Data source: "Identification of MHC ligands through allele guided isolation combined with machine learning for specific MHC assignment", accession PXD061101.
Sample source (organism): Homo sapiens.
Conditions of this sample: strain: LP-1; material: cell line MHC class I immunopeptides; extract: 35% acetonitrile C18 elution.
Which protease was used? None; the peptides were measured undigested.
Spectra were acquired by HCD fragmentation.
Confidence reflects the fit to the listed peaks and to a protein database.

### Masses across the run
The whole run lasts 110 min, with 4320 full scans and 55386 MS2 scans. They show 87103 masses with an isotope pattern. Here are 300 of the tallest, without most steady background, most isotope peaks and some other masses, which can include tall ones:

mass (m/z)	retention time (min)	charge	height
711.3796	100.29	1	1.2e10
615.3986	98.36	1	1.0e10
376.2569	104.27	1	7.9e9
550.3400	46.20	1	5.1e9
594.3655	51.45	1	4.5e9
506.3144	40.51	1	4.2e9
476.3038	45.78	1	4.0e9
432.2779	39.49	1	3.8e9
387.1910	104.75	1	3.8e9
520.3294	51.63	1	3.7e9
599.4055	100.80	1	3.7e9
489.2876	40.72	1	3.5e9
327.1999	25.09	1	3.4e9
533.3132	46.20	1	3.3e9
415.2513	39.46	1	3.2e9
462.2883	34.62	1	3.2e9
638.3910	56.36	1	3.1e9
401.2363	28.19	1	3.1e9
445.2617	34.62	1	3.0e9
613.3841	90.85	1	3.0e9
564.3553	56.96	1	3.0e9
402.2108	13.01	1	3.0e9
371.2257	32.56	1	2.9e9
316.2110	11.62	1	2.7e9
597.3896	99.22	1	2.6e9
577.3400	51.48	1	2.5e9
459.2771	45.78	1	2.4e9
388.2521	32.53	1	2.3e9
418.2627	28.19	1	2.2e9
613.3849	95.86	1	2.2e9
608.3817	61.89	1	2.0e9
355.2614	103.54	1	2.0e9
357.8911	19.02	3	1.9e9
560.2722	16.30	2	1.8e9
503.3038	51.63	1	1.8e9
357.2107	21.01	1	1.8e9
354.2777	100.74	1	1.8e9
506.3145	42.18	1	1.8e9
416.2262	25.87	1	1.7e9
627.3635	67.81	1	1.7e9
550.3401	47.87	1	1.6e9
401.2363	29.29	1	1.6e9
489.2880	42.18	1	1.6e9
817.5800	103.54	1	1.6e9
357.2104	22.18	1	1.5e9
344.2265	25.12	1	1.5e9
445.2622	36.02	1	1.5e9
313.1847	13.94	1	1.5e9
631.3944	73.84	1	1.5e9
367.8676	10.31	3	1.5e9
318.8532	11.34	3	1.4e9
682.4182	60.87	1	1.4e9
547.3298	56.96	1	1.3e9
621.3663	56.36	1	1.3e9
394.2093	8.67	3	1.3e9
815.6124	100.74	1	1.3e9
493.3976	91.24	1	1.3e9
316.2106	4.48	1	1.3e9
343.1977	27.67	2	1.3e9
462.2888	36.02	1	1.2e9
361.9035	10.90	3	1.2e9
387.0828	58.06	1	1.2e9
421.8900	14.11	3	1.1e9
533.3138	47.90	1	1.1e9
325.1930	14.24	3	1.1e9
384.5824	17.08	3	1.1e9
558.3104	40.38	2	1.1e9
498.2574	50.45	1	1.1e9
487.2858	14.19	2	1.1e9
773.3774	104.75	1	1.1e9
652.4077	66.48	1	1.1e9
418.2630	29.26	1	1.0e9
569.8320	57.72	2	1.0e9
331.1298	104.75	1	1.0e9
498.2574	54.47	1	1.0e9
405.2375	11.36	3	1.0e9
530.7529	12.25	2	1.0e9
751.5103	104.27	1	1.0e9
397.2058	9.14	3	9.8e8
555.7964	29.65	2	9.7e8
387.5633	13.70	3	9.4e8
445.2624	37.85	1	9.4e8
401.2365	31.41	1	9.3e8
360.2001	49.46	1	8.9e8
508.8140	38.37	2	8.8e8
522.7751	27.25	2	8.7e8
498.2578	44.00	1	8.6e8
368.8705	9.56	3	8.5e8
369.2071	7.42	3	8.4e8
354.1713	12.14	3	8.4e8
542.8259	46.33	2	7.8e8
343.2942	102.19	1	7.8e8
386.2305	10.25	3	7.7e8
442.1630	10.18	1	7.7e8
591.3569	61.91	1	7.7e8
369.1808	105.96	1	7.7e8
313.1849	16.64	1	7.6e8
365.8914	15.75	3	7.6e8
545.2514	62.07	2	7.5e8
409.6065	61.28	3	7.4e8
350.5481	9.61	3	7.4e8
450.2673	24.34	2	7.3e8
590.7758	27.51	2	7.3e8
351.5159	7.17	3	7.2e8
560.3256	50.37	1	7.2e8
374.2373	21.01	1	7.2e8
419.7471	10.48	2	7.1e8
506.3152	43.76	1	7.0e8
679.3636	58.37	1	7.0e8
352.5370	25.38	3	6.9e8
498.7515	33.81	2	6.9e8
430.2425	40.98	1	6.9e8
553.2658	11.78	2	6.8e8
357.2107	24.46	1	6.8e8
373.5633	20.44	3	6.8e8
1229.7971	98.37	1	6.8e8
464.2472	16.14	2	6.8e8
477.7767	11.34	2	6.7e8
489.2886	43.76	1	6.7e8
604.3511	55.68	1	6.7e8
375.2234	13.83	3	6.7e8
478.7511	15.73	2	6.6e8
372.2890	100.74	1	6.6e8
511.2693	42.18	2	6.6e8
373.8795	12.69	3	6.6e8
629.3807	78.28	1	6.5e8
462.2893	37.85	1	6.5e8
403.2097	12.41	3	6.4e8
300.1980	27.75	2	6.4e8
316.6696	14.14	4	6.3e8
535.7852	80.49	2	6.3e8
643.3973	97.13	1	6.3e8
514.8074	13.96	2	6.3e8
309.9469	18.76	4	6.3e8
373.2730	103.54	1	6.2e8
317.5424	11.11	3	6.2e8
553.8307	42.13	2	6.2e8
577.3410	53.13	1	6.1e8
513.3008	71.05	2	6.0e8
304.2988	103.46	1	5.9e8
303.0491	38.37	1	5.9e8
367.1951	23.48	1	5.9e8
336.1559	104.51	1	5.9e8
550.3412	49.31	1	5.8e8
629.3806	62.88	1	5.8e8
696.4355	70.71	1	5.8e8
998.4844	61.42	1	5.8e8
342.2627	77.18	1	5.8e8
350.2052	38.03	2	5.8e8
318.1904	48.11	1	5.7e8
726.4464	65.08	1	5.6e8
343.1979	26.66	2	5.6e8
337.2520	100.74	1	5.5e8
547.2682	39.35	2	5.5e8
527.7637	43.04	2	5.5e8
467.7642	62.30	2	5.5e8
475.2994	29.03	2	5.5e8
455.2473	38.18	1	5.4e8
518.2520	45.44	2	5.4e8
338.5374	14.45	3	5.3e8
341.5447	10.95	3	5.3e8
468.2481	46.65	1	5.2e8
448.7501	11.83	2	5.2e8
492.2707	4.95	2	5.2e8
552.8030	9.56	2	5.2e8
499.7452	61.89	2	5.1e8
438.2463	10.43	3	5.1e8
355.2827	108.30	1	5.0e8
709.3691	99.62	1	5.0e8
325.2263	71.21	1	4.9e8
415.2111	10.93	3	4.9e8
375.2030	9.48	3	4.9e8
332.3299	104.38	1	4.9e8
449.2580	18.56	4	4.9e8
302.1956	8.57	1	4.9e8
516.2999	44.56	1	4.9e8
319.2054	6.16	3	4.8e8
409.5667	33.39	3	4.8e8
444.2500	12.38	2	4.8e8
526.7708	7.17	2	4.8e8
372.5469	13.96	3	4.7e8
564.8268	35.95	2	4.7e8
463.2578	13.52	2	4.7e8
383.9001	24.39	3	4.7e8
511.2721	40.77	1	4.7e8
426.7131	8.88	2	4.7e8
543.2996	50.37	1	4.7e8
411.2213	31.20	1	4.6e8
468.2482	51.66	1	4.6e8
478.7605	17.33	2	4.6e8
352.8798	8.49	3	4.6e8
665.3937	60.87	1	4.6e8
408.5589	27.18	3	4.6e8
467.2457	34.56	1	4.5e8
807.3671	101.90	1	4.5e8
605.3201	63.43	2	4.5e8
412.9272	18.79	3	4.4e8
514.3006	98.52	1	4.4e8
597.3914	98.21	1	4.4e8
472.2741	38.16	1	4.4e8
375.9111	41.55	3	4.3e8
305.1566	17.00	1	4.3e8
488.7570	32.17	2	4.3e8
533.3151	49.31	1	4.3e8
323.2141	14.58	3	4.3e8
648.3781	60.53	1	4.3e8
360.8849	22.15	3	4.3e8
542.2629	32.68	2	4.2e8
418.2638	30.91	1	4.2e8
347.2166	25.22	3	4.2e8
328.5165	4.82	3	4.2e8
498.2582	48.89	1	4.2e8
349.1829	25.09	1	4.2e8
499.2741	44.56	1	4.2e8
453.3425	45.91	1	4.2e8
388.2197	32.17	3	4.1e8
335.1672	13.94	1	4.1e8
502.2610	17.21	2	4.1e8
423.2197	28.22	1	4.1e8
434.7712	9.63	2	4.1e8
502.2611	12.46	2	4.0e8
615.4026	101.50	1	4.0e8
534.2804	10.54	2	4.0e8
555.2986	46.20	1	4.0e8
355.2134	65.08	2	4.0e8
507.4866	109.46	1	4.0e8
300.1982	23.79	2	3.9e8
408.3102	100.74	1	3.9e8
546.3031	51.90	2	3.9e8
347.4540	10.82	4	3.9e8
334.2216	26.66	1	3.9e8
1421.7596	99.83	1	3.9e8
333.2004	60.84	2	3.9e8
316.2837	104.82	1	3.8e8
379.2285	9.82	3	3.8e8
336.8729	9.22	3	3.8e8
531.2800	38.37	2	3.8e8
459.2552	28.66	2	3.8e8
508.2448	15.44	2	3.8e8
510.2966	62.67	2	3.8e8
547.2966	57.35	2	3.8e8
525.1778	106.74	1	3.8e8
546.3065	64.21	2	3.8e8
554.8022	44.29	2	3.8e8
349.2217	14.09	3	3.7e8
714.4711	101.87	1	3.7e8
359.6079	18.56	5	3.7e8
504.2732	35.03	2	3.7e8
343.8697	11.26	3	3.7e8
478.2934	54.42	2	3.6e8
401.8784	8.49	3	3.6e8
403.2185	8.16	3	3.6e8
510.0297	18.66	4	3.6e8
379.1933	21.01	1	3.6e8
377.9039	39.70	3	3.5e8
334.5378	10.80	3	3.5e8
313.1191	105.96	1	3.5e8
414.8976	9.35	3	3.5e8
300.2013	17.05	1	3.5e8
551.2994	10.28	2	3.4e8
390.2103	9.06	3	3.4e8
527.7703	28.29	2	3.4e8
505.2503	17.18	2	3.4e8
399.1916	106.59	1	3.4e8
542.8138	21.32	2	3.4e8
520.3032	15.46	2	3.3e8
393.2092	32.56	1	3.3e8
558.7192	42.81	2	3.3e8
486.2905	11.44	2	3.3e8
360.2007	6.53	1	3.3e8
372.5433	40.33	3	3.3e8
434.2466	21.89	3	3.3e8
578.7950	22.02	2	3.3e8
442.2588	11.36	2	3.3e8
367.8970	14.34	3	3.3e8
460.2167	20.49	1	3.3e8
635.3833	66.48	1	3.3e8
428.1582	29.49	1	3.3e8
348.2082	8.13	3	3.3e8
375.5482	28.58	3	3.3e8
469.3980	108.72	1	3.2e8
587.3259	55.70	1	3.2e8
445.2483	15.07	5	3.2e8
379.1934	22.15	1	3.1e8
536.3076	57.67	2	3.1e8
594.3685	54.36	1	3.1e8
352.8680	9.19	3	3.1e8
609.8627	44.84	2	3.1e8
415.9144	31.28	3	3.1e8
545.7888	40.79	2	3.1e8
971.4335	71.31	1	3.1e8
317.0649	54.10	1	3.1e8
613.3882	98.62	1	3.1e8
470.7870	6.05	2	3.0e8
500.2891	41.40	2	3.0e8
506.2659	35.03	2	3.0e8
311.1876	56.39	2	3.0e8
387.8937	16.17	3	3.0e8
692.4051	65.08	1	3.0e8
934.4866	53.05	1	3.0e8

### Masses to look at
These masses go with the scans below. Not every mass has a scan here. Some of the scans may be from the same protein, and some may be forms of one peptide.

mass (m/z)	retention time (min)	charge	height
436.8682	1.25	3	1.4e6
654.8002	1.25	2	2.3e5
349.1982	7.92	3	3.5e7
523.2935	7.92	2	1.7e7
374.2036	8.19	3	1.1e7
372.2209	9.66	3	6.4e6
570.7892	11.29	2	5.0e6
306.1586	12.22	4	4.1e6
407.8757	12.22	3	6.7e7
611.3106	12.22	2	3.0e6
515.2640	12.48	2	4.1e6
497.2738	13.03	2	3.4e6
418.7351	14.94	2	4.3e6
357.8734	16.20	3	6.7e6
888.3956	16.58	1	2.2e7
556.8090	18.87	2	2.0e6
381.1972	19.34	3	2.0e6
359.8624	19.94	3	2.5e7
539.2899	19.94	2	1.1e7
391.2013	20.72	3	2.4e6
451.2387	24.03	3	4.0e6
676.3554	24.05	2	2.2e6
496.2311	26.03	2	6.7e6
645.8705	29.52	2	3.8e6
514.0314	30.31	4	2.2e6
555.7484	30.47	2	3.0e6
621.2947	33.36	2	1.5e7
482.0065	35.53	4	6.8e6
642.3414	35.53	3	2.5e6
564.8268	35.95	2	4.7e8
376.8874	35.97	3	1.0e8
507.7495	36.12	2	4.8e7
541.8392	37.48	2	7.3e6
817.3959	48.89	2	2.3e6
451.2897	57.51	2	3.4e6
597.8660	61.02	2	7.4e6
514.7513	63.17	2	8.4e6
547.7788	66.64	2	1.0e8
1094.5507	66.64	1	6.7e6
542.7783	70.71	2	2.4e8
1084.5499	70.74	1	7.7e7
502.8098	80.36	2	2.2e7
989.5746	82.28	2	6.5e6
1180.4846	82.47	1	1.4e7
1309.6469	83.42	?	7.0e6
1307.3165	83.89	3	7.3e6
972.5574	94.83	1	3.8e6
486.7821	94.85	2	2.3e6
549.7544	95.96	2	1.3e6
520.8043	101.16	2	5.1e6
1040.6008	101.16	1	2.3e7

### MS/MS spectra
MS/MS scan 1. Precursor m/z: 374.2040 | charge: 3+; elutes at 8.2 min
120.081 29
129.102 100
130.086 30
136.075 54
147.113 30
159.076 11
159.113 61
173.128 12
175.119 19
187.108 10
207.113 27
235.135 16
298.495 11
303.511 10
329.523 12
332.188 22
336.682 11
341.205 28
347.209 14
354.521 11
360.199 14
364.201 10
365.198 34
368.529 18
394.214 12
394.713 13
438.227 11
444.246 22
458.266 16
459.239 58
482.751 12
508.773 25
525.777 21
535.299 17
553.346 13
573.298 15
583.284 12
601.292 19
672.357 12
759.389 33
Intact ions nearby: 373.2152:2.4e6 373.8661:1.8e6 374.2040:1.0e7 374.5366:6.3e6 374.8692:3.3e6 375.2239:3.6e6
Leading candidate: SVRDRFNAR (0.99)
Annotation: 120.081 (imm. F) | 159.113 (a2) | 175.119 (y1) | 187.108 (b2) | 332.188 (y5++) | 360.199 (y3) | 368.529 (parent-NH3+++) | 438.227 (b7++) | 459.239 (y7-NH3++) | 508.773 (y8-NH3++)

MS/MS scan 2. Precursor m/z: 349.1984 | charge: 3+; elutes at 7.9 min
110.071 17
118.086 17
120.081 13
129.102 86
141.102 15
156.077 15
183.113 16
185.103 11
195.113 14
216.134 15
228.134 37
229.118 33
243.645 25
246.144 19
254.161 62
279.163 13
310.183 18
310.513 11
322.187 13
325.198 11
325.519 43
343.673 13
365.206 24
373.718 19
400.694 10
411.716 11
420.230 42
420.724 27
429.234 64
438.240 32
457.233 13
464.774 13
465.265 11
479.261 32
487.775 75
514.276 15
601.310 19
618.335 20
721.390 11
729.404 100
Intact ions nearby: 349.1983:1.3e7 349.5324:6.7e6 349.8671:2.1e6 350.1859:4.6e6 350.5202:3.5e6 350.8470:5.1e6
Leading candidate: APRPYSKQV (0.99)
Annotation: 118.086 (y1) | 141.102 (a2) | 228.134 (y2-H2O) | 229.118 (y2-NH3) | 246.144 (y2) | 325.198 (b3) | 325.519 (y8+++) | 479.261 (y8-NH3++) | 487.775 (y8++) | 514.276 (int(PRPY)) | 601.310 (int(PRPYS)) | 721.390 (y6) | 729.404 (int(PRPYSK))

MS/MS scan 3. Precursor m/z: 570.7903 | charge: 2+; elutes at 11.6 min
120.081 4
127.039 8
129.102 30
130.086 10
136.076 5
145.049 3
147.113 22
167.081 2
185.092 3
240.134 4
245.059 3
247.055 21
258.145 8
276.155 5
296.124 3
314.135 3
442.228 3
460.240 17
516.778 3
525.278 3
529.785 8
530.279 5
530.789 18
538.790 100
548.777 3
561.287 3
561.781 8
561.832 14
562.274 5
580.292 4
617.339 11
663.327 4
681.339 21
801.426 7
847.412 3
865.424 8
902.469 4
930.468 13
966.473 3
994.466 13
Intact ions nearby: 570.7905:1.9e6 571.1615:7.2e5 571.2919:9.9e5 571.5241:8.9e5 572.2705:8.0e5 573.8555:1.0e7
Leading candidate: RM[+15.9949]YLTPSEK (0.99)
Annotation: 129.102 (y1-H2O) | 130.086 (y1-NH3) | 136.076 (imm. Y) | 147.113 (y1) | 258.145 (y2-H2O) | 276.155 (y2) | 296.124 (int(PSE-H2O)) | 314.135 (int(PSE)) | 442.228 (y4-H2O) | 460.240 (y4) | 538.790 (parent-CH4SO++) | 561.287 (y5) | 561.781 (parent-H2O++) | 562.274 (parent-NH3++) | 580.292 (b4) | 617.339 (b5-CH4SO) | 663.327 (b5-H2O) | 681.339 (b5) | 801.426 (b7-CH4SO) | 847.412 (b7-H2O) | 865.424 (b7) | 930.468 (b8-CH4SO) | 966.473 (a8) | 994.466 (b8)

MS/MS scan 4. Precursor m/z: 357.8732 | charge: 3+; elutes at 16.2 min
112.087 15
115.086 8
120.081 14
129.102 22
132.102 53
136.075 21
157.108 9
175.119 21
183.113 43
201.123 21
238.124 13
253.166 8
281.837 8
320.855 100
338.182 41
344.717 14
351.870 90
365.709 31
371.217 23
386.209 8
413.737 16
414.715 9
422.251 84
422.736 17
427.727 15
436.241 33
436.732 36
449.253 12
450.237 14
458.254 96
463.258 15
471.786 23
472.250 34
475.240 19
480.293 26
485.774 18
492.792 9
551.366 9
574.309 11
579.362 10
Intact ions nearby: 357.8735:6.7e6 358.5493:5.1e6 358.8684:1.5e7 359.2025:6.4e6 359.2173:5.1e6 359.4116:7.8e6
Leading candidate: EVLRVHYR (0.99)
Annotation: 112.087 (imm. R-NH3) | 136.075 (imm. Y) | 157.108 (y1-H2O) | 175.119 (y1) | 201.123 (a2) | 238.124 (y3++) | 281.837 (y6+++) | 338.182 (y2) | 351.870 (parent-H2O+++) | 365.709 (y5++) | 413.737 (y6-NH3++) | 422.251 (y6++) | 449.253 (b7++) | 471.786 (y7++) | 475.240 (y3) | 480.293 (b4-H2O) | 574.309 (y4) | 579.362 (b5-H2O)

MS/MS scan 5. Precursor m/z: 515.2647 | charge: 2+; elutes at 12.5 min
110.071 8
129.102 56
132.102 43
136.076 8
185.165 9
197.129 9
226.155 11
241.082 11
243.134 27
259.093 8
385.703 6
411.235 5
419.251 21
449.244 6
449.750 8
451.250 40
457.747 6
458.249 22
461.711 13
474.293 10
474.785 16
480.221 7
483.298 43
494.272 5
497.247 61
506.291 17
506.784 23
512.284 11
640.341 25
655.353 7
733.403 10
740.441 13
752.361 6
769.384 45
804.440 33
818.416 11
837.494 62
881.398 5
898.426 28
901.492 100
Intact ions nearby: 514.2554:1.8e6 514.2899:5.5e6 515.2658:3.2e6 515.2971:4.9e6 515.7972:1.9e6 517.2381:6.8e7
Leading candidate: KPNATQEEL (0.99)
Annotation: 132.102 (y1) | 226.155 (b2) | 243.134 (y2-H2O) | 411.235 (b4) | 494.272 (b5-H2O) | 512.284 (b5) | 640.341 (b6) | 752.361 (b7-NH3) | 769.384 (b7) | 881.398 (b8-NH3) | 898.426 (b8)

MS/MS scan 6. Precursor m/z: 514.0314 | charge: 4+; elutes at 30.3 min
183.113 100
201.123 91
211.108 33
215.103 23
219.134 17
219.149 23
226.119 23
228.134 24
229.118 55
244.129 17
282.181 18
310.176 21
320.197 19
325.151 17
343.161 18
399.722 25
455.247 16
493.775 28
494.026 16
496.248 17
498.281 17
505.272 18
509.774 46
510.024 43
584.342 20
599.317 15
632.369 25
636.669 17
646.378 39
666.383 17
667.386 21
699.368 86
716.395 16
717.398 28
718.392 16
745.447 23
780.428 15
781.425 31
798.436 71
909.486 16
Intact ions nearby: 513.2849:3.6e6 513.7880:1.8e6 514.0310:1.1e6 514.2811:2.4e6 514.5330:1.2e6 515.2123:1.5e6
Leading candidate: KEDAM[+15.9949]KAYINKVEELKK (0.90)
Annotation: 509.774 (parent-NH3++++) | 510.024 (parent-NH3++++ iso1) | 599.317 (y15+++) | 632.369 (y10++) | 646.378 (y5) | 745.447 (y6)

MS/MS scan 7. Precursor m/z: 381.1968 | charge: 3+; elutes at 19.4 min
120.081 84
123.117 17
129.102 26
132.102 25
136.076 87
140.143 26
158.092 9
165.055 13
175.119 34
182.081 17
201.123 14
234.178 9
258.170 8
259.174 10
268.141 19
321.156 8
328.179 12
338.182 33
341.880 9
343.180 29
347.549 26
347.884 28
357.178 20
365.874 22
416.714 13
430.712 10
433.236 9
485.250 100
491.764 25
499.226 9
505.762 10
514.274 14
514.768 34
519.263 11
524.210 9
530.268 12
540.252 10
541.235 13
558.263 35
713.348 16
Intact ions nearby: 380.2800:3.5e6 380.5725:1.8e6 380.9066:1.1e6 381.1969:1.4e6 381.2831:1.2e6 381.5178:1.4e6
Leading candidate: NARDTVFYR (0.99)
Annotation: 120.081 (imm. F) | 136.076 (imm. Y) | 158.092 (a2) | 175.119 (y1) | 201.123 (int(TV)) | 321.156 (y2-NH3) | 338.182 (y2) | 343.180 (y8+++) | 485.250 (y3) | 514.274 (y8++) | 530.268 (a5) | 540.252 (b5-H2O) | 541.235 (b5-NH3) | 558.263 (b5)

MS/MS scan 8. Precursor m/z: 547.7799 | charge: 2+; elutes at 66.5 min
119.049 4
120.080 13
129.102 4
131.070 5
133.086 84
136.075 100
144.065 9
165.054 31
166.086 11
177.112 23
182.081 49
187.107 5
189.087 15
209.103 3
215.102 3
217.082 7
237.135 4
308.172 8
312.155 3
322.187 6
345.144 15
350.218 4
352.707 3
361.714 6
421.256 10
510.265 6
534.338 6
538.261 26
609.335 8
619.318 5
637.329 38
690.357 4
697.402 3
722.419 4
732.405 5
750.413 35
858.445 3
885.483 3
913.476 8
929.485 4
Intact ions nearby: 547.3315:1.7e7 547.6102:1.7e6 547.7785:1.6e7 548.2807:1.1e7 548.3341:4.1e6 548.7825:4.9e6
Leading candidate: DTLAHVLYY (0.99)
Annotation: 136.075 (imm. Y) | 182.081 (y1) | 189.087 (a2) | 209.103 (int(AH)) | 217.082 (b2) | 237.135 (int(HV)) | 308.172 (int(AHV)) | 312.155 (b3-H2O) | 322.187 (int(LAH)) | 345.144 (y2) | 350.218 (int(HVL)) | 421.256 (int(LAHV)) | 510.265 (a5) | 538.261 (b5) | 609.335 (a6) | 619.318 (b6-H2O) | 637.329 (b6) | 722.419 (a7) | 732.405 (b7-H2O) | 750.413 (b7) | 885.483 (a8) | 913.476 (b8)

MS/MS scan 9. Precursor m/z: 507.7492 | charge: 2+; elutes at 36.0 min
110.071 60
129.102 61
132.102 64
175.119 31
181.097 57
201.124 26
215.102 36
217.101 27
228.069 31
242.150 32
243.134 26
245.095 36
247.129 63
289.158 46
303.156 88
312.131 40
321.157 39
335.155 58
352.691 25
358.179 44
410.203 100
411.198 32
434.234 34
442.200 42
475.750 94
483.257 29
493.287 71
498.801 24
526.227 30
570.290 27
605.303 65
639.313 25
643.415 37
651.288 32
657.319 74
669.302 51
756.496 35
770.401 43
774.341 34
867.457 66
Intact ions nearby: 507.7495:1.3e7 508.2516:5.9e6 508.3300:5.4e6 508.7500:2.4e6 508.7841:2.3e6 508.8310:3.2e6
Leading candidate: M[+15.9949]PISSHVDL (0.99)
Annotation: 110.071 (imm. H) | 132.102 (y1) | 181.097 (b2-CH4SO) | 201.124 (int(IS)) | 215.102 (int(VD)) | 217.101 (a2) | 245.095 (b2) | 247.129 (y2) | 312.131 (int(SSH)) | 335.155 (b6++) | 358.179 (b3) | 411.198 (int(SSHV)) | 434.234 (y8++) | 442.200 (b8++) | 475.750 (parent-CH4SO++) | 483.257 (y4) | 570.290 (y5) | 605.303 (b6-CH4SO) | 639.313 (y6-H2O) | 651.288 (b6-H2O) | 657.319 (y6) | 669.302 (b6) | 770.401 (y7) | 867.457 (y8)

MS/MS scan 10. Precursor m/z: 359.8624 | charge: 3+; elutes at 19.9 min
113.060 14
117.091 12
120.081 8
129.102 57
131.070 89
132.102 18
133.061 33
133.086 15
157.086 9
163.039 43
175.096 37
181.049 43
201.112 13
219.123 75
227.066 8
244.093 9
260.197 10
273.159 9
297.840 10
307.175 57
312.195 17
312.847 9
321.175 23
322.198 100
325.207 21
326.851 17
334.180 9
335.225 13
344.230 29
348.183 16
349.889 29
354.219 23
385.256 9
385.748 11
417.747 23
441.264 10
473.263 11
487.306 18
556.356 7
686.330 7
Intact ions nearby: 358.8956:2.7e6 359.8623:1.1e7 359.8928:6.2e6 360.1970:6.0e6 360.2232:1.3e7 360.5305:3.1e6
Leading candidate: DQM[+15.9949]SRLAKL (0.90)
Annotation: 132.102 (y1) | 227.066 (b2-NH3) | 244.093 (b2) | 260.197 (y2) | 335.225 (y6-H2O++) | 344.230 (y6++) | 385.748 (y7-CH4SO++) | 417.747 (y7++) | 473.263 (y8-NH3++)

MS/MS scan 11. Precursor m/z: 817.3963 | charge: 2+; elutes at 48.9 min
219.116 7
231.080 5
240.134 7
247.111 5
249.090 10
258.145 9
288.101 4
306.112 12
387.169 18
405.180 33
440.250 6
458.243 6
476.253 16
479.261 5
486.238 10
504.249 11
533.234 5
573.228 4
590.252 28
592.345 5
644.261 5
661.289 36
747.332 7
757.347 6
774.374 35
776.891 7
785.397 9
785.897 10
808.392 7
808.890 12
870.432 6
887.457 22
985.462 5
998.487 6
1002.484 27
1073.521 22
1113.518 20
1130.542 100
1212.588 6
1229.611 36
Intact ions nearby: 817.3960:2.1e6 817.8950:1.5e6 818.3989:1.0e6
Leading candidate: VGTM[+15.9949]VGADILAGREDN (0.99)
Annotation: 219.116 (int(M[+15.9949]V-CO)) | 231.080 (int(TM[+15.9949]-H2O)) | 240.134 (b3-H2O) | 247.111 (int(M[+15.9949]V)) | 249.090 (int(TM[+15.9949])) | 258.145 (b3) | 288.101 (int(GTM[+15.9949]-H2O)) | 306.112 (int(GTM[+15.9949])) | 387.169 (b4-H2O) | 405.180 (b4) | 440.250 (b5-CH4SO) | 476.253 (a5) | 486.238 (b5-H2O) | 504.249 (b5) | 533.234 (y4) | 573.228 (y5-NH3) | 590.252 (y5) | 644.261 (y6-NH3) | 661.289 (y6) | 747.332 (b8) | 757.347 (y7-NH3) | 774.374 (y7) | 785.397 (parent-CH4SO++) | 785.897 (parent-CH4SO++ iso1) | 808.392 (parent-H2O++) | 808.890 (parent-NH3++) | 870.432 (y8-NH3) | 887.457 (y8) | 985.462 (y9-NH3) | 1002.484 (y9) | 1073.521 (y10) | 1113.518 (y11-NH3) | 1130.542 (y11) | 1212.588 (y12-NH3) | 1229.611 (y12)

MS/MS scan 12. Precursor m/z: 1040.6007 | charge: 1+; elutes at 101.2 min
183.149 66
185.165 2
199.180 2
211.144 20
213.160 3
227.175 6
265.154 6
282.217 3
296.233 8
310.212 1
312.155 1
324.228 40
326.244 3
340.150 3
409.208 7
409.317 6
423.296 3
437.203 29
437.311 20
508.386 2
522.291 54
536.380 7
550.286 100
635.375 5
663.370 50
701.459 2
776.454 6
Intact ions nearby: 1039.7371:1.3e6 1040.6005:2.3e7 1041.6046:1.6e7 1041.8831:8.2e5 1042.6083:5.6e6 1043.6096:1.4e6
Leading candidate: [-17.0265]-QEVPIIIVF (0.98)
Annotation: 183.149 (int(PI-CO)) | 185.165 (int(IV-CO)) | 199.180 (int(II-CO)) | 211.144 (int(PI)) | 213.160 (int(IV)) | 227.175 (int(II)) | 265.154 (y2) | 310.212 (int(VPI)) | 312.155 (a3) | 324.228 (int(PII)) | 326.244 (int(IIV)) | 340.150 (b3) | 409.208 (a4) | 423.296 (int(VPII)) | 437.203 (b4) | 437.311 (int(PIII)) | 522.291 (a5) | 536.380 (int(PIIIV)) | 550.286 (b5) | 635.375 (a6) | 663.370 (b6) | 701.459 (y6) | 776.454 (b7)

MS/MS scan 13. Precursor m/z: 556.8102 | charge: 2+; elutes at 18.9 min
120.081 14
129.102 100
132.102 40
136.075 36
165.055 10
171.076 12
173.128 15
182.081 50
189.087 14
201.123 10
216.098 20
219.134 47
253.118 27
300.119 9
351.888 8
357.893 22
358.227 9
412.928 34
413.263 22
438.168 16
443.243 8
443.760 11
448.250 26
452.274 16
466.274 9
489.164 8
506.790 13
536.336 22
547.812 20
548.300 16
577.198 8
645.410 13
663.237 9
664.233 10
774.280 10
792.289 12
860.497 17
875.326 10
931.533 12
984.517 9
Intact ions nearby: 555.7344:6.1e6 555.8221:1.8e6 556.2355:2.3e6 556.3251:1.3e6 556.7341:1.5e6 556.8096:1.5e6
Leading candidate: KFKQISQAY (0.99)
Annotation: 120.081 (imm. F) | 136.075 (imm. Y) | 182.081 (y1) | 253.118 (y2) | 466.274 (b8++) | 548.300 (parent-NH3++) | 645.410 (b5) | 860.497 (b7) | 931.533 (b8) | 984.517 (y8)

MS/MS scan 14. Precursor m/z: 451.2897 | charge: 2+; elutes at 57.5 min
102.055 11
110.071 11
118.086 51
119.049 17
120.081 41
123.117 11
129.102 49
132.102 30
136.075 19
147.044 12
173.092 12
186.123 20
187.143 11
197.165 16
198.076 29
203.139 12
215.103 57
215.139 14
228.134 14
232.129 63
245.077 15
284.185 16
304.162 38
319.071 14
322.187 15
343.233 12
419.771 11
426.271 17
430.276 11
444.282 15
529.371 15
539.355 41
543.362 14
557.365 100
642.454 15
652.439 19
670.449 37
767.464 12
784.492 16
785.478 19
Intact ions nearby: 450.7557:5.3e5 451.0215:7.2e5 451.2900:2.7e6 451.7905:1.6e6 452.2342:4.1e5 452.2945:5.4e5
Leading candidate: KTLTLINV (0.99)
Annotation: 118.086 (y1) | 187.143 (int(TL-CO)) | 215.103 (y2-NH3) | 215.139 (int(TL)) | 228.134 (int(IN)) | 232.129 (y2) | 343.233 (b3) | 426.271 (b4-H2O) | 444.282 (b4) | 529.371 (a5) | 539.355 (b5-H2O) | 557.365 (b5) | 642.454 (a6) | 652.439 (b6-H2O) | 670.449 (b6) | 767.464 (b7-NH3) | 784.492 (b7)

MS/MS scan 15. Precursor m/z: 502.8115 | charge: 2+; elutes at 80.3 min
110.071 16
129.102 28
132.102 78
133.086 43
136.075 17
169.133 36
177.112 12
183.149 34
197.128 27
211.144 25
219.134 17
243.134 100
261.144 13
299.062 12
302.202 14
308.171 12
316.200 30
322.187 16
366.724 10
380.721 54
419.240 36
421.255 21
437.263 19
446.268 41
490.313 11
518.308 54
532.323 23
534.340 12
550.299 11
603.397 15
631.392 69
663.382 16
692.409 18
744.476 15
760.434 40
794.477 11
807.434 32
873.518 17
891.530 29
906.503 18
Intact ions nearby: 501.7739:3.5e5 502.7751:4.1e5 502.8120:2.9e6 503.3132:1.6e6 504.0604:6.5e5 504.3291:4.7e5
Leading candidate: LPLAHVLEL (0.99)
Annotation: 110.071 (imm. H) | 132.102 (y1) | 183.149 (a2) | 211.144 (b2) | 243.134 (y2-H2O) | 261.144 (y2) | 308.171 (int(AHV)) | 316.200 (b6++) | 322.187 (int(LAH)) | 419.240 (int(PLAH)) | 421.255 (int(LAHV)) | 437.263 (b8++) | 446.268 (y8++) | 518.308 (int(PLAHV)) | 532.323 (b5) | 603.397 (a6) | 631.392 (b6) | 663.382 (y6-H2O) | 744.476 (b7) | 794.477 (y7) | 873.518 (b8) | 891.530 (y8)

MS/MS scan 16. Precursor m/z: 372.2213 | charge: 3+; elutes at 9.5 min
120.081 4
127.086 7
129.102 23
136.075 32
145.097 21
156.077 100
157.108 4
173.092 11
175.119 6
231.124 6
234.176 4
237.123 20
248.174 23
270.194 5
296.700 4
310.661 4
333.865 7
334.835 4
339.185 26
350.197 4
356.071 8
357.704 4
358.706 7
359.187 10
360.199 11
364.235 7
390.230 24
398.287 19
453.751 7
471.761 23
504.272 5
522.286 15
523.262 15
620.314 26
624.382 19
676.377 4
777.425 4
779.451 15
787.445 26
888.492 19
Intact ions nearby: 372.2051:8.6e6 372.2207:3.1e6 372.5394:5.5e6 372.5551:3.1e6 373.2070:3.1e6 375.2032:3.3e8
Leading candidate: RIKPPYANR (0.99)
Annotation: 127.086 (b2-NH3++) | 136.075 (imm. Y) | 157.108 (y1-H2O) | 175.119 (y1) | 248.174 (b4++) | 270.194 (b2) | 296.700 (b5++) | 310.661 (y5++) | 359.187 (y6++) | 360.199 (y3) | 398.287 (b3) | 523.262 (y4) | 620.314 (y5)

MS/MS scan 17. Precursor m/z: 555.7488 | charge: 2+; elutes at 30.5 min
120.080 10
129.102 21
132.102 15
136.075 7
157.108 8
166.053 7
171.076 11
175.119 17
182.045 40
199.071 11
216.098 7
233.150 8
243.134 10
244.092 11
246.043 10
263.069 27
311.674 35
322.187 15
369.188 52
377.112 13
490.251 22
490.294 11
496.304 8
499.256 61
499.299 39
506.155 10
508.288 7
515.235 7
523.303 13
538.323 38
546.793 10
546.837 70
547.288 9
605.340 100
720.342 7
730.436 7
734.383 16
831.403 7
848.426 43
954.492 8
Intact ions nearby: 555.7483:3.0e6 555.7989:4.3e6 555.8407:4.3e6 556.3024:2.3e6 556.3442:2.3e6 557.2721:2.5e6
Leading candidate: DM[+15.9949]NEPSVFR (0.99)
Annotation: 120.080 (imm. F) | 157.108 (y1-H2O) | 175.119 (y1) | 199.071 (b2-CH4SO) | 263.069 (b2) | 322.187 (y2) | 377.112 (b3) | 506.155 (b4) | 508.288 (y4) | 605.340 (y5) | 734.383 (y6) | 831.403 (y7-NH3) | 848.426 (y7)

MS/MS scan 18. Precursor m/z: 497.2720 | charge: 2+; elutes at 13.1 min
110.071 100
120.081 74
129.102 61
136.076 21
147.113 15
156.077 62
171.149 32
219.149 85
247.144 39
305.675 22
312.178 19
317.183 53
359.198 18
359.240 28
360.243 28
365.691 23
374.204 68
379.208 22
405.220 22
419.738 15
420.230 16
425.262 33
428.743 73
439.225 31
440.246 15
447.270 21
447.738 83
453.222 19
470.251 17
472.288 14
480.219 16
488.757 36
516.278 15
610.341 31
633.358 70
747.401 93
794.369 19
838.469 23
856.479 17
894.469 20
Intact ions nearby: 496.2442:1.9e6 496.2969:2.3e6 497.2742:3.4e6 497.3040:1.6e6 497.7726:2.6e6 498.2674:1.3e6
Leading candidate: VFNHAIRH (0.99)
Annotation: 110.071 (imm. H) | 120.081 (imm. F) | 156.077 (y1) | 219.149 (a2) | 247.144 (b2) | 312.178 (y2) | 317.183 (y5++) | 365.691 (y6-NH3++) | 374.204 (y6++) | 419.738 (b7++) | 425.262 (y3) | 439.225 (y7-NH3++) | 447.738 (y7++) | 488.757 (parent-NH3++) | 633.358 (y5) | 747.401 (y6) | 838.469 (b7) | 894.469 (y7)

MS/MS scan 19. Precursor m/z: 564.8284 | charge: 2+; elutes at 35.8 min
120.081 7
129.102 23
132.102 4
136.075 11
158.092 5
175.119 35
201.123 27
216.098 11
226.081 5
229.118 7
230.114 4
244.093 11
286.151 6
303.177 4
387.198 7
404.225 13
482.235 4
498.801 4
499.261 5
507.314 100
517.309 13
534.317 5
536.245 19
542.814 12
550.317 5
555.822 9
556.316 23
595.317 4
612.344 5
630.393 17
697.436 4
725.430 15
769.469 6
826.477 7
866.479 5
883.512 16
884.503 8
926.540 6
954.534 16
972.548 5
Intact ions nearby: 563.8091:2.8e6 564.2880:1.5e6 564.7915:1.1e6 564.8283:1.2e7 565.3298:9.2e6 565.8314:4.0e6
Leading candidate: DLNRLITQR (0.99)
Annotation: 158.092 (y1-NH3) | 175.119 (y1) | 201.123 (a2) | 229.118 (b2) | 230.114 (int(TQ)) | 286.151 (y2-NH3) | 303.177 (y2) | 387.198 (y3-NH3) | 404.225 (y3) | 482.235 (b4-NH3) | 498.801 (y8-NH3++) | 499.261 (b4) | 507.314 (y8++) | 517.309 (y4) | 555.822 (parent-H2O++) | 556.316 (parent-NH3++) | 595.317 (b5-NH3) | 612.344 (b5) | 630.393 (y5) | 697.436 (a6) | 725.430 (b6) | 769.469 (y6-NH3) | 826.477 (b7) | 883.512 (y7-NH3) | 926.540 (a8) | 954.534 (b8)

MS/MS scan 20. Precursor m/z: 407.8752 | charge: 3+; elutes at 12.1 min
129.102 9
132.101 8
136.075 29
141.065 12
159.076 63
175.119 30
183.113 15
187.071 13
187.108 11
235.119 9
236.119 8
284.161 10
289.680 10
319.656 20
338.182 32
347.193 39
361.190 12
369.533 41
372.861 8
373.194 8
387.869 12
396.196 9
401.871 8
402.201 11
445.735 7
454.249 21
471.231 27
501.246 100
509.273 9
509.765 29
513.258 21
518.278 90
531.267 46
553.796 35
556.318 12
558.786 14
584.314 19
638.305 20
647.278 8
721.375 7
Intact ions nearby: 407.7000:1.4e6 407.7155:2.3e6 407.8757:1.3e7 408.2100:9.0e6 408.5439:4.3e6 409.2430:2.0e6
Leading candidate: DAQRLHYYR (0.99)
Annotation: 136.075 (imm. Y) | 159.076 (a2) | 175.119 (y1) | 187.071 (b2) | 236.119 (b4++) | 319.656 (y4++) | 338.182 (y2) | 361.190 (b6++) | 369.533 (y8+++) | 401.871 (parent-H2O+++) | 402.201 (parent-NH3+++) | 445.735 (y6-NH3++) | 454.249 (y6++) | 471.231 (b4) | 501.246 (y3) | 509.765 (y7-NH3++) | 518.278 (y7++) | 553.796 (y8++) | 556.318 (a5) | 584.314 (b5) | 638.305 (y4) | 721.375 (b6)

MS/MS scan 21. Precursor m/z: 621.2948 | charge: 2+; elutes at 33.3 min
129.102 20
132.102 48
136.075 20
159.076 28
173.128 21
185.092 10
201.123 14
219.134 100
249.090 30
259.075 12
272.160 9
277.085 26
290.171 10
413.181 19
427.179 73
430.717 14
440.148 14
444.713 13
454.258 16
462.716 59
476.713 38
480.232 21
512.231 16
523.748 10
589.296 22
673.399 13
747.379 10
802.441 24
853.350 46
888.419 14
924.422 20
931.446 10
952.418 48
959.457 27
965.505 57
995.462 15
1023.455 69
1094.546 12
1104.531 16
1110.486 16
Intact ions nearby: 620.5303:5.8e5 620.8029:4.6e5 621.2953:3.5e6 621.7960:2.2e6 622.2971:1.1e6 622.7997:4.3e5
Leading candidate: M[+15.9949]EYERQVASL (0.99)
Annotation: 132.102 (y1) | 136.075 (imm. Y) | 159.076 (int(AS)) | 201.123 (y2-H2O) | 219.134 (y2) | 249.090 (a2) | 259.075 (b2-H2O) | 272.160 (y3-H2O) | 277.085 (b2) | 290.171 (y3) | 427.179 (b6++) | 440.148 (b3) | 476.713 (b7++) | 512.231 (b8++) | 589.296 (parent-CH4SO++) | 673.399 (y6) | 802.441 (y7) | 853.350 (b6) | 888.419 (b7-CH4SO) | 924.422 (a7) | 952.418 (b7) | 959.457 (b8-CH4SO) | 965.505 (y8) | 995.462 (a8) | 1023.455 (b8) | 1094.546 (y9) | 1110.486 (b9)

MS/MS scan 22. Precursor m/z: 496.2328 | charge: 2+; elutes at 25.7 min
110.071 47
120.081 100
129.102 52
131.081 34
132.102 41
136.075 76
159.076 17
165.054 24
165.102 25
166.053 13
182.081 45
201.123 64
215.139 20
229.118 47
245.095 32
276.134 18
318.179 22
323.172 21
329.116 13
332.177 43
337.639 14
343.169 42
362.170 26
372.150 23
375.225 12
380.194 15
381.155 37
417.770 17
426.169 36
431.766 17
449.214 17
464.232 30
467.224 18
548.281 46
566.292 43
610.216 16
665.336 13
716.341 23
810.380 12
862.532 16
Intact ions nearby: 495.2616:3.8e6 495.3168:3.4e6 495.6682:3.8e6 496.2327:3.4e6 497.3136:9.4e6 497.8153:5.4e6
Leading candidate: LEHSVPM[+15.9949]Y (0.99)
Annotation: 110.071 (imm. H) | 136.075 (imm. Y) | 182.081 (y1) | 215.139 (a2) | 323.172 (b6-H2O++) | 329.116 (y2) | 332.177 (b6++) | 362.170 (y3-CH4SO) | 380.194 (b3) | 426.169 (y3) | 449.214 (b4-H2O) | 464.232 (parent-CH4SO++) | 467.224 (b4) | 548.281 (b5-H2O) | 566.292 (b5) | 810.380 (b7)

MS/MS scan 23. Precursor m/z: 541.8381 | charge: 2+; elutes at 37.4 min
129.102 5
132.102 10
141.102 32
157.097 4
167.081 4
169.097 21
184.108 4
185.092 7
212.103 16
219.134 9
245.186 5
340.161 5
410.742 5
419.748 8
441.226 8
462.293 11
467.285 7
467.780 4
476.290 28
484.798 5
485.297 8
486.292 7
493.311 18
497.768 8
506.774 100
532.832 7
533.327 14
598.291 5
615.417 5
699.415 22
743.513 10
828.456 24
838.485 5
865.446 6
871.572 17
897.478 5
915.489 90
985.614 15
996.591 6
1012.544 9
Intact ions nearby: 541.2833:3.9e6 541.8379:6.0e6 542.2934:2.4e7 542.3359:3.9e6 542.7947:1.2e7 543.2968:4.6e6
Leading candidate: PNQKRLTLL (0.99)
Annotation: 132.102 (y1) | 184.108 (a2) | 212.103 (b2) | 245.186 (y2) | 340.161 (b3) | 410.742 (b7-H2O++) | 419.748 (b7++) | 467.285 (b8-H2O++) | 467.780 (b8-NH3++) | 476.290 (b8++) | 484.798 (y8-NH3++) | 493.311 (y8++) | 532.832 (parent-H2O++) | 533.327 (parent-NH3++) | 615.417 (y5) | 743.513 (y6) | 838.485 (b7) | 871.572 (y7) | 985.614 (y8)

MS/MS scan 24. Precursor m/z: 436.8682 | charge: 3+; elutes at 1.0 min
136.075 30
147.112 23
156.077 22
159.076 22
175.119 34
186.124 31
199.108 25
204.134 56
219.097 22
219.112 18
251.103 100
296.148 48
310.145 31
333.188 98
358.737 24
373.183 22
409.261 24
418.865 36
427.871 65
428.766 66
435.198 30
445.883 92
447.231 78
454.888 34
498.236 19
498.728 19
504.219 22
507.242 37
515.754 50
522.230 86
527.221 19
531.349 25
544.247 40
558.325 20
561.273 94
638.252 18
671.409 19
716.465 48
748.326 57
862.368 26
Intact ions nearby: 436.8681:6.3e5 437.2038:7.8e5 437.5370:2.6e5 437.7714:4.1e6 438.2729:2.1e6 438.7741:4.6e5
Leading candidate: DYRSPENNGTR (0.99)
Annotation: 136.075 (imm. Y) | 159.076 (int(GT)) | 175.119 (y1) | 251.103 (a2) | 310.145 (b5++) | 333.188 (y3) | 435.198 (b3) | 447.231 (y4) | 504.219 (b4-H2O) | 507.242 (y9-NH3++) | 515.754 (y9++) | 522.230 (b4) | 544.247 (y5-NH3) | 561.273 (y5) | 748.326 (b6) | 862.368 (b7)

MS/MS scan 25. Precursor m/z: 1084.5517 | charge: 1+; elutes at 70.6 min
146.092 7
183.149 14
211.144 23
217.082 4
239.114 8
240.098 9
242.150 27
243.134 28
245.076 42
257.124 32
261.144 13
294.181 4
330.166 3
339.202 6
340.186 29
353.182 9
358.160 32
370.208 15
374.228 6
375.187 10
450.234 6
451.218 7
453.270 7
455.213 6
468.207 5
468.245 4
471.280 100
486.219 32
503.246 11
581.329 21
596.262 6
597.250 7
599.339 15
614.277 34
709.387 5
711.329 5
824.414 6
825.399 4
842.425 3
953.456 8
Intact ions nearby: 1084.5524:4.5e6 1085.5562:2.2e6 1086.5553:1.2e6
Leading candidate: DELQQPLEL (0.99)
Annotation: 183.149 (int(PL-CO)) | 211.144 (int(PL)) | 217.082 (a2) | 242.150 (int(LQ)) | 243.134 (y2-H2O) | 245.076 (b2) | 257.124 (int(QQ)) | 261.144 (y2) | 330.166 (a3) | 339.202 (int(QPL)) | 340.186 (int(PLE)) | 358.160 (b3) | 370.208 (int(LQQ)) | 374.228 (y3) | 453.270 (y4-H2O) | 468.207 (b4-H2O) | 468.245 (int(QPLE)) | 471.280 (y4) | 486.219 (b4) | 581.329 (y5-H2O) | 596.262 (b5-H2O) | 597.250 (b5-NH3) | 599.339 (y5) | 614.277 (b5) | 709.387 (y6-H2O) | 711.329 (b6) | 824.414 (b7) | 953.456 (b8)

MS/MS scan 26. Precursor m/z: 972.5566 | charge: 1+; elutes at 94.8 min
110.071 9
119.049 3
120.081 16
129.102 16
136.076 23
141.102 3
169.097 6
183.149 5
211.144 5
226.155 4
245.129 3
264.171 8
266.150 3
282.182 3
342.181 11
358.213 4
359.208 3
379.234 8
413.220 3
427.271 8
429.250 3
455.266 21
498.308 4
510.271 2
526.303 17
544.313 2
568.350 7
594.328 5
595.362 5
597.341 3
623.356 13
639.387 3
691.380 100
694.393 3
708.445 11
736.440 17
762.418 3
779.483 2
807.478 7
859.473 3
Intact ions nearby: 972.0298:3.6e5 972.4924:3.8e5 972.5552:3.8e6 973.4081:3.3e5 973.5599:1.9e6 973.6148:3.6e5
Leading candidate: LPAPPFIAF (0.98)
Annotation: 120.081 (imm. F) | 141.102 (int(PA-CO)) | 169.097 (int(PA)) | 183.149 (a2) | 211.144 (b2) | 245.129 (int(PF)) | 266.150 (int(PAP)) | 282.182 (b3) | 342.181 (int(PPF)) | 358.213 (int(PFI)) | 379.234 (b4) | 413.220 (int(APPF)) | 429.250 (int(PFIA)) | 455.266 (int(PPFI)) | 510.271 (int(PAPPF)) | 526.303 (int(PPFIA)) | 594.328 (y5) | 595.362 (a6) | 623.356 (b6) | 691.380 (y6) | 708.445 (a7) | 736.440 (b7) | 762.418 (y7) | 779.483 (a8) | 807.478 (b8) | 859.473 (y8)

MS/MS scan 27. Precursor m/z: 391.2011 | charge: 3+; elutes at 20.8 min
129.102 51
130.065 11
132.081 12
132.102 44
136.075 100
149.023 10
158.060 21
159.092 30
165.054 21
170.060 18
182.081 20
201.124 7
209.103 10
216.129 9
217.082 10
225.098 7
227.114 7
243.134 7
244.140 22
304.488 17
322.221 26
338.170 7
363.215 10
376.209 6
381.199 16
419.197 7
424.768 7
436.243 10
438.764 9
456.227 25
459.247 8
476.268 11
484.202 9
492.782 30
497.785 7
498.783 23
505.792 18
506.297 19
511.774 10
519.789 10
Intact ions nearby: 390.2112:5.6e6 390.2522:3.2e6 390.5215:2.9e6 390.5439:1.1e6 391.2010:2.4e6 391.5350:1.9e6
Leading candidate: HALHISHDEL (0.90)
Annotation: 132.102 (y1) | 209.103 (b2) | 243.134 (y2-H2O) | 456.227 (b8++) | 459.247 (b4)

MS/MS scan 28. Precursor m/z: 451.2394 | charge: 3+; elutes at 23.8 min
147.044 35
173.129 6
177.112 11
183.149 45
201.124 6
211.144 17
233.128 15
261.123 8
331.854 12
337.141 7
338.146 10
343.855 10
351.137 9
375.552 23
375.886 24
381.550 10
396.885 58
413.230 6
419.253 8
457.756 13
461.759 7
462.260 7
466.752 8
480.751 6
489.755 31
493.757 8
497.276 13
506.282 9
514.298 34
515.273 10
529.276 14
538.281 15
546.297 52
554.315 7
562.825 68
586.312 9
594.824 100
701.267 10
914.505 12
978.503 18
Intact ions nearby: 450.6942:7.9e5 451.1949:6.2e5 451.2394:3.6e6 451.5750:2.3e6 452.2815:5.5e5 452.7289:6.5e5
Leading candidate: YPLSERKQM[+15.9949]AL (0.90)
Annotation: 233.128 (a2) | 261.123 (b2) | 396.885 (y10+++) | 457.756 (y8-CH4SO++) | 480.751 (y8-H2O++) | 489.755 (y8++) | 514.298 (y9-CH4SO++) | 546.297 (y9++) | 562.825 (y10-CH4SO++) | 586.312 (y10-NH3++) | 594.824 (y10++) | 914.505 (y8-CH4SO) | 978.503 (y8)

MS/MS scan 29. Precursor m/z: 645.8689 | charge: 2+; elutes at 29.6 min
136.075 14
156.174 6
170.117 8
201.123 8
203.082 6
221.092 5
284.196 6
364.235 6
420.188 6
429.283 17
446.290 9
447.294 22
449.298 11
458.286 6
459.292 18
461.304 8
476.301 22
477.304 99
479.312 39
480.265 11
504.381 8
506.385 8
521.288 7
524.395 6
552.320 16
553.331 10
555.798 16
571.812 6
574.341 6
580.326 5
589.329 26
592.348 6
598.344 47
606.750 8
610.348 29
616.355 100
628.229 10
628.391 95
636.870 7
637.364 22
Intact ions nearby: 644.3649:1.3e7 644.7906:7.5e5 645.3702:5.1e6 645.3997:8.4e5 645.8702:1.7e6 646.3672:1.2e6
Leading candidate: unknown

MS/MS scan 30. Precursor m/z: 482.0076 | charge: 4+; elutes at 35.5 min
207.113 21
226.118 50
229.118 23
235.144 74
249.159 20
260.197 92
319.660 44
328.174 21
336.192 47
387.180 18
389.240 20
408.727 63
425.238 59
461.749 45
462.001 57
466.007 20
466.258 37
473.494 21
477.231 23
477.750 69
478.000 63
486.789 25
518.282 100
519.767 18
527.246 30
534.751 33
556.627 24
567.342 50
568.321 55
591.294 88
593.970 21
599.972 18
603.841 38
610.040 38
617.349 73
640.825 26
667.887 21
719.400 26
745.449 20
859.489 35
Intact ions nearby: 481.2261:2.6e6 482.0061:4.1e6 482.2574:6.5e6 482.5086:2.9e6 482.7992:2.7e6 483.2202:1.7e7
Against scan 6, this peptide measures about 128.10 Da lighter. Shifted by that mass, divided by the ion's charge: scan 6's y5 to 518.282 (y4 here), y6 to 617.349 (y5 here), y10++ to 568.321 (y9++ here), y15+++ to 556.627 (y14+++ here).
Leading candidate: KEDAM[+15.9949]KAYINKVEELK (0.99)
Annotation: 260.197 (y2) | 387.180 (b7-NH3++) | 389.240 (y3) | 466.007 (parent-CH4SO++++) | 466.258 (parent-CH4SO++++ iso1) | 477.750 (parent-NH3++++) | 478.000 (parent-NH3++++ iso1) | 486.789 (y8++) | 518.282 (y4) | 527.246 (b5-CH4SO) | 556.627 (y14+++) | 568.321 (y9++) | 603.841 (y10++) | 617.349 (y5) | 667.887 (y11++) | 745.449 (y6) | 859.489 (y7)

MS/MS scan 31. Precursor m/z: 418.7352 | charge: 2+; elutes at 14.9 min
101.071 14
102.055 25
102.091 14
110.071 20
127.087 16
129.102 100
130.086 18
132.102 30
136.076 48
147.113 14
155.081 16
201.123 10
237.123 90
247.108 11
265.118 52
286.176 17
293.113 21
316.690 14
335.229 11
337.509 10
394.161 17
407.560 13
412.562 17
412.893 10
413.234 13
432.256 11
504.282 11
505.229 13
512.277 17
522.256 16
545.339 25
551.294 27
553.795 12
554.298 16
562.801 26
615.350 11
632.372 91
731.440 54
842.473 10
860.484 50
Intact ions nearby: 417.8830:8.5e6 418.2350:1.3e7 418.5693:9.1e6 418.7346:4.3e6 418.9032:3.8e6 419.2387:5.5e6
Leading candidate: GPKPGGGPGL (0.60); else KGPPGNPGI (0.15); else none of these (0.25)
Another sequence also explains some of the peaks.
Annotation (first sequence): 127.087 (a2) | 132.102 (y1) | 155.081 (b2) | 286.176 (y3) | 551.294 (b7) | 554.298 (y7)
Probable second peptide in the scan: KTYEVSLREK (3+, m/z 418.23): 147.113 (y1) | 432.256 (y3) | 522.256 (b4) | 545.339 (y4) | 632.372 (y5) | 731.440 (y6) | 860.484 (y7)

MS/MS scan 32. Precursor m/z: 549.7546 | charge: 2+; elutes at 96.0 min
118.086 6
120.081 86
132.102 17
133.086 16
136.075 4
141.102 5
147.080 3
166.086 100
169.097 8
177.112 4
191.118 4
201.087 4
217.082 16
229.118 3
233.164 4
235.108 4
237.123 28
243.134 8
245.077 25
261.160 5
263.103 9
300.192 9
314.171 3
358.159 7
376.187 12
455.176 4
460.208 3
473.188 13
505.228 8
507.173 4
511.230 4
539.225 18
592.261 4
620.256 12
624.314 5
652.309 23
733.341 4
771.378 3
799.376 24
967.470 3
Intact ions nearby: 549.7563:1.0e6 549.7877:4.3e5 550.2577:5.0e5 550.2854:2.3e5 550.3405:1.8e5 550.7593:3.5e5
Leading candidate: DEIDFLEAF (0.99)
Annotation: 120.081 (imm. F) | 166.086 (y1) | 201.087 (int(EA)) | 217.082 (a2) | 229.118 (int(ID)) | 233.164 (int(FL-CO)) | 235.108 (int(DF-CO)) | 237.123 (y2) | 243.134 (int(EI)) | 245.077 (b2) | 261.160 (int(FL)) | 263.103 (int(DF)) | 314.171 (int(LEA)) | 358.159 (b3) | 376.187 (int(IDF)) | 455.176 (b4-H2O) | 473.188 (b4) | 505.228 (int(EIDF)) | 592.261 (a5) | 620.256 (b5) | 733.341 (b6)

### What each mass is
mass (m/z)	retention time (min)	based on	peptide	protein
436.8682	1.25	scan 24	DYRSPENNGTR	VPS13B
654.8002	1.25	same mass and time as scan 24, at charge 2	DYRSPENNGTR	VPS13B
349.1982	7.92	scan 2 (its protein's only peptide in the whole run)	APRPYSKQV	ADAM9 (rests on one peptide)
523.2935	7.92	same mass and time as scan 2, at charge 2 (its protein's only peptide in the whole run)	APRPYSKQV	ADAM9 (rests on one peptide)
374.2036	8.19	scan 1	SVRDRFNAR	ANKRD12 (or a close relative)
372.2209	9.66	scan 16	RIKPPYANR	ANKRD12
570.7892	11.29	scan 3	RM[+15.9949]YLTPSEK	CYFIP1
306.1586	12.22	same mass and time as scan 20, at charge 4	DAQRLHYYR	ABCF1
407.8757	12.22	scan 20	DAQRLHYYR	ABCF1
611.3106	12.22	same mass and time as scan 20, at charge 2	DAQRLHYYR	ABCF1
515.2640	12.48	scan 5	KPNATQEEL	DNAJA1
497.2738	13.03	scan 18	VFNHAIRH	CYFIP1
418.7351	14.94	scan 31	GPKPGGGPGL (uncertain)	SFPQ, if the peptide is right
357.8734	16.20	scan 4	EVLRVHYR	ANKRD12
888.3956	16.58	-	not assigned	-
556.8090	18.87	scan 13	KFKQISQAY	DNAJA1
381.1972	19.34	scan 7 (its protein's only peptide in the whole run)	NARDTVFYR	BRD1 (rests on one peptide)
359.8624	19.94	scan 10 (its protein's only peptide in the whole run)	DQM[+15.9949]SRLAKL	PIK3C3 (rests on one peptide)
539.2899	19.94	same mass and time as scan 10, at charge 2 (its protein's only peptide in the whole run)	DQM[+15.9949]SRLAKL	PIK3C3 (rests on one peptide)
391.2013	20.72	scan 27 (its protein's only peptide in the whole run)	HALHISHDEL	CNPY2 (rests on one peptide)
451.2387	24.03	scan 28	YPLSERKQM[+15.9949]AL	ANKRD12
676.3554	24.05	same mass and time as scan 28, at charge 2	YPLSERKQM[+15.9949]AL	ANKRD12
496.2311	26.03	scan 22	LEHSVPM[+15.9949]Y	VPS13B
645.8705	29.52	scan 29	not assigned	-
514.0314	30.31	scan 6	KEDAM[+15.9949]KAYINKVEELKK	DBI
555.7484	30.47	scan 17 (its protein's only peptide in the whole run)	DM[+15.9949]NEPSVFR	GANC (rests on one peptide)
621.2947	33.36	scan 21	M[+15.9949]EYERQVASL	ABCF1
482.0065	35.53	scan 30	KEDAM[+15.9949]KAYINKVEELK	DBI
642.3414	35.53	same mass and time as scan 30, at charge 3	KEDAM[+15.9949]KAYINKVEELK	DBI
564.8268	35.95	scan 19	DLNRLITQR	CYFIP1 (or a close relative)
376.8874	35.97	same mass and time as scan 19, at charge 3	DLNRLITQR	CYFIP1 (or a close relative)
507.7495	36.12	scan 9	M[+15.9949]PISSHVDL	AFG2B
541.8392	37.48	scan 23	PNQKRLTLL	ACSL4
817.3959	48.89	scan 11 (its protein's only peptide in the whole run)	VGTM[+15.9949]VGADILAGREDN	SLC35F2 (rests on one peptide)
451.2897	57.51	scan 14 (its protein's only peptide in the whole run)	KTLTLINV	APEX2 (rests on one peptide)
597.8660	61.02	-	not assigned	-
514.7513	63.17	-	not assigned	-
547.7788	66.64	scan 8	DTLAHVLYY	POLR2B
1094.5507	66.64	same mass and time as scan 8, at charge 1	DTLAHVLYY	POLR2B
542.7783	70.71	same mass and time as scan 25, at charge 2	DELQQPLEL	STAT2
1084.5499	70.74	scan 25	DELQQPLEL	STAT2
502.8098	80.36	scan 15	LPLAHVLEL	ACSL4 (or a close relative)
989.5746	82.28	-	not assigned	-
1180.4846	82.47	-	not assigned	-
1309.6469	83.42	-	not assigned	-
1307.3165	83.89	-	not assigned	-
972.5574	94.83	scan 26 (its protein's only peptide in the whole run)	LPAPPFIAF	SIAE (rests on one peptide)
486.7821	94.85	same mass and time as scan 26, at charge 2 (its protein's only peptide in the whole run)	LPAPPFIAF	SIAE (rests on one peptide)
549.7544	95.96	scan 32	DEIDFLEAF	AFG2B
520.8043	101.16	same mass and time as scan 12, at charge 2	[-17.0265]-QEVPIIIVF	POLR2B
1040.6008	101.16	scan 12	[-17.0265]-QEVPIIIVF	POLR2B

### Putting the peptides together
- Scans 1, 4, 16 and 28: 4 peptides of Ankyrin repeat domain-containing protein 12 (ANKRD12, Q6UB98). These scans cover residues 129-139, 1272-1280, 1931-1938 and 1976-1984 of its 2062 residues. 1 of the peptides could also come from a close relative.
- Scans 3, 18 and 19: 3 peptides of Cytoplasmic FMR1-interacting protein 1 (CYFIP1, Q7L576). These scans cover residues 252-260, 471-478 and 763-771 of its 1253 residues. 1 of the peptides could also come from a close relative.
- Scans 5 and 13: 2 peptides of DnaJ homolog subfamily A member 1 (DNAJA1, P31689). These scans cover residues 14-22 and 44-52 of its 397 residues.
- Scans 6 and 30: 2 peptides of Acyl-CoA-binding protein (DBI, P07108). These scans cover residues 67-83 of its 87 residues.
- Scans 8 and 12: 2 peptides of DNA-directed RNA polymerase II subunit RPB2 (POLR2B, P30876). These scans cover residues 265-273 and 745-753 of its 1174 residues.
- Scans 9 and 32: 2 peptides of ATPase family gene 2 protein homolog B (AFG2B, Q9BVQ7). These scans cover residues 385-393 and 433-441 of its 753 residues.
- Scans 15 and 23: 2 peptides of Long-chain-fatty-acid--CoA ligase 4 (ACSL4, O60488). These scans cover residues 319-327 and 618-626 of its 711 residues. 1 of the peptides could also come from a close relative.
- Scans 20 and 21: 2 peptides of ATP-binding cassette sub-family F member 1 (ABCF1, Q8NE71). These scans cover residues 265-274 and 522-530 of its 845 residues.
- Scans 22 and 24: 2 peptides of Intermembrane lipid transfer protein VPS13B (VPS13B, Q7Z7G8). These scans cover residues 500-510 and 700-707 of its 4022 residues.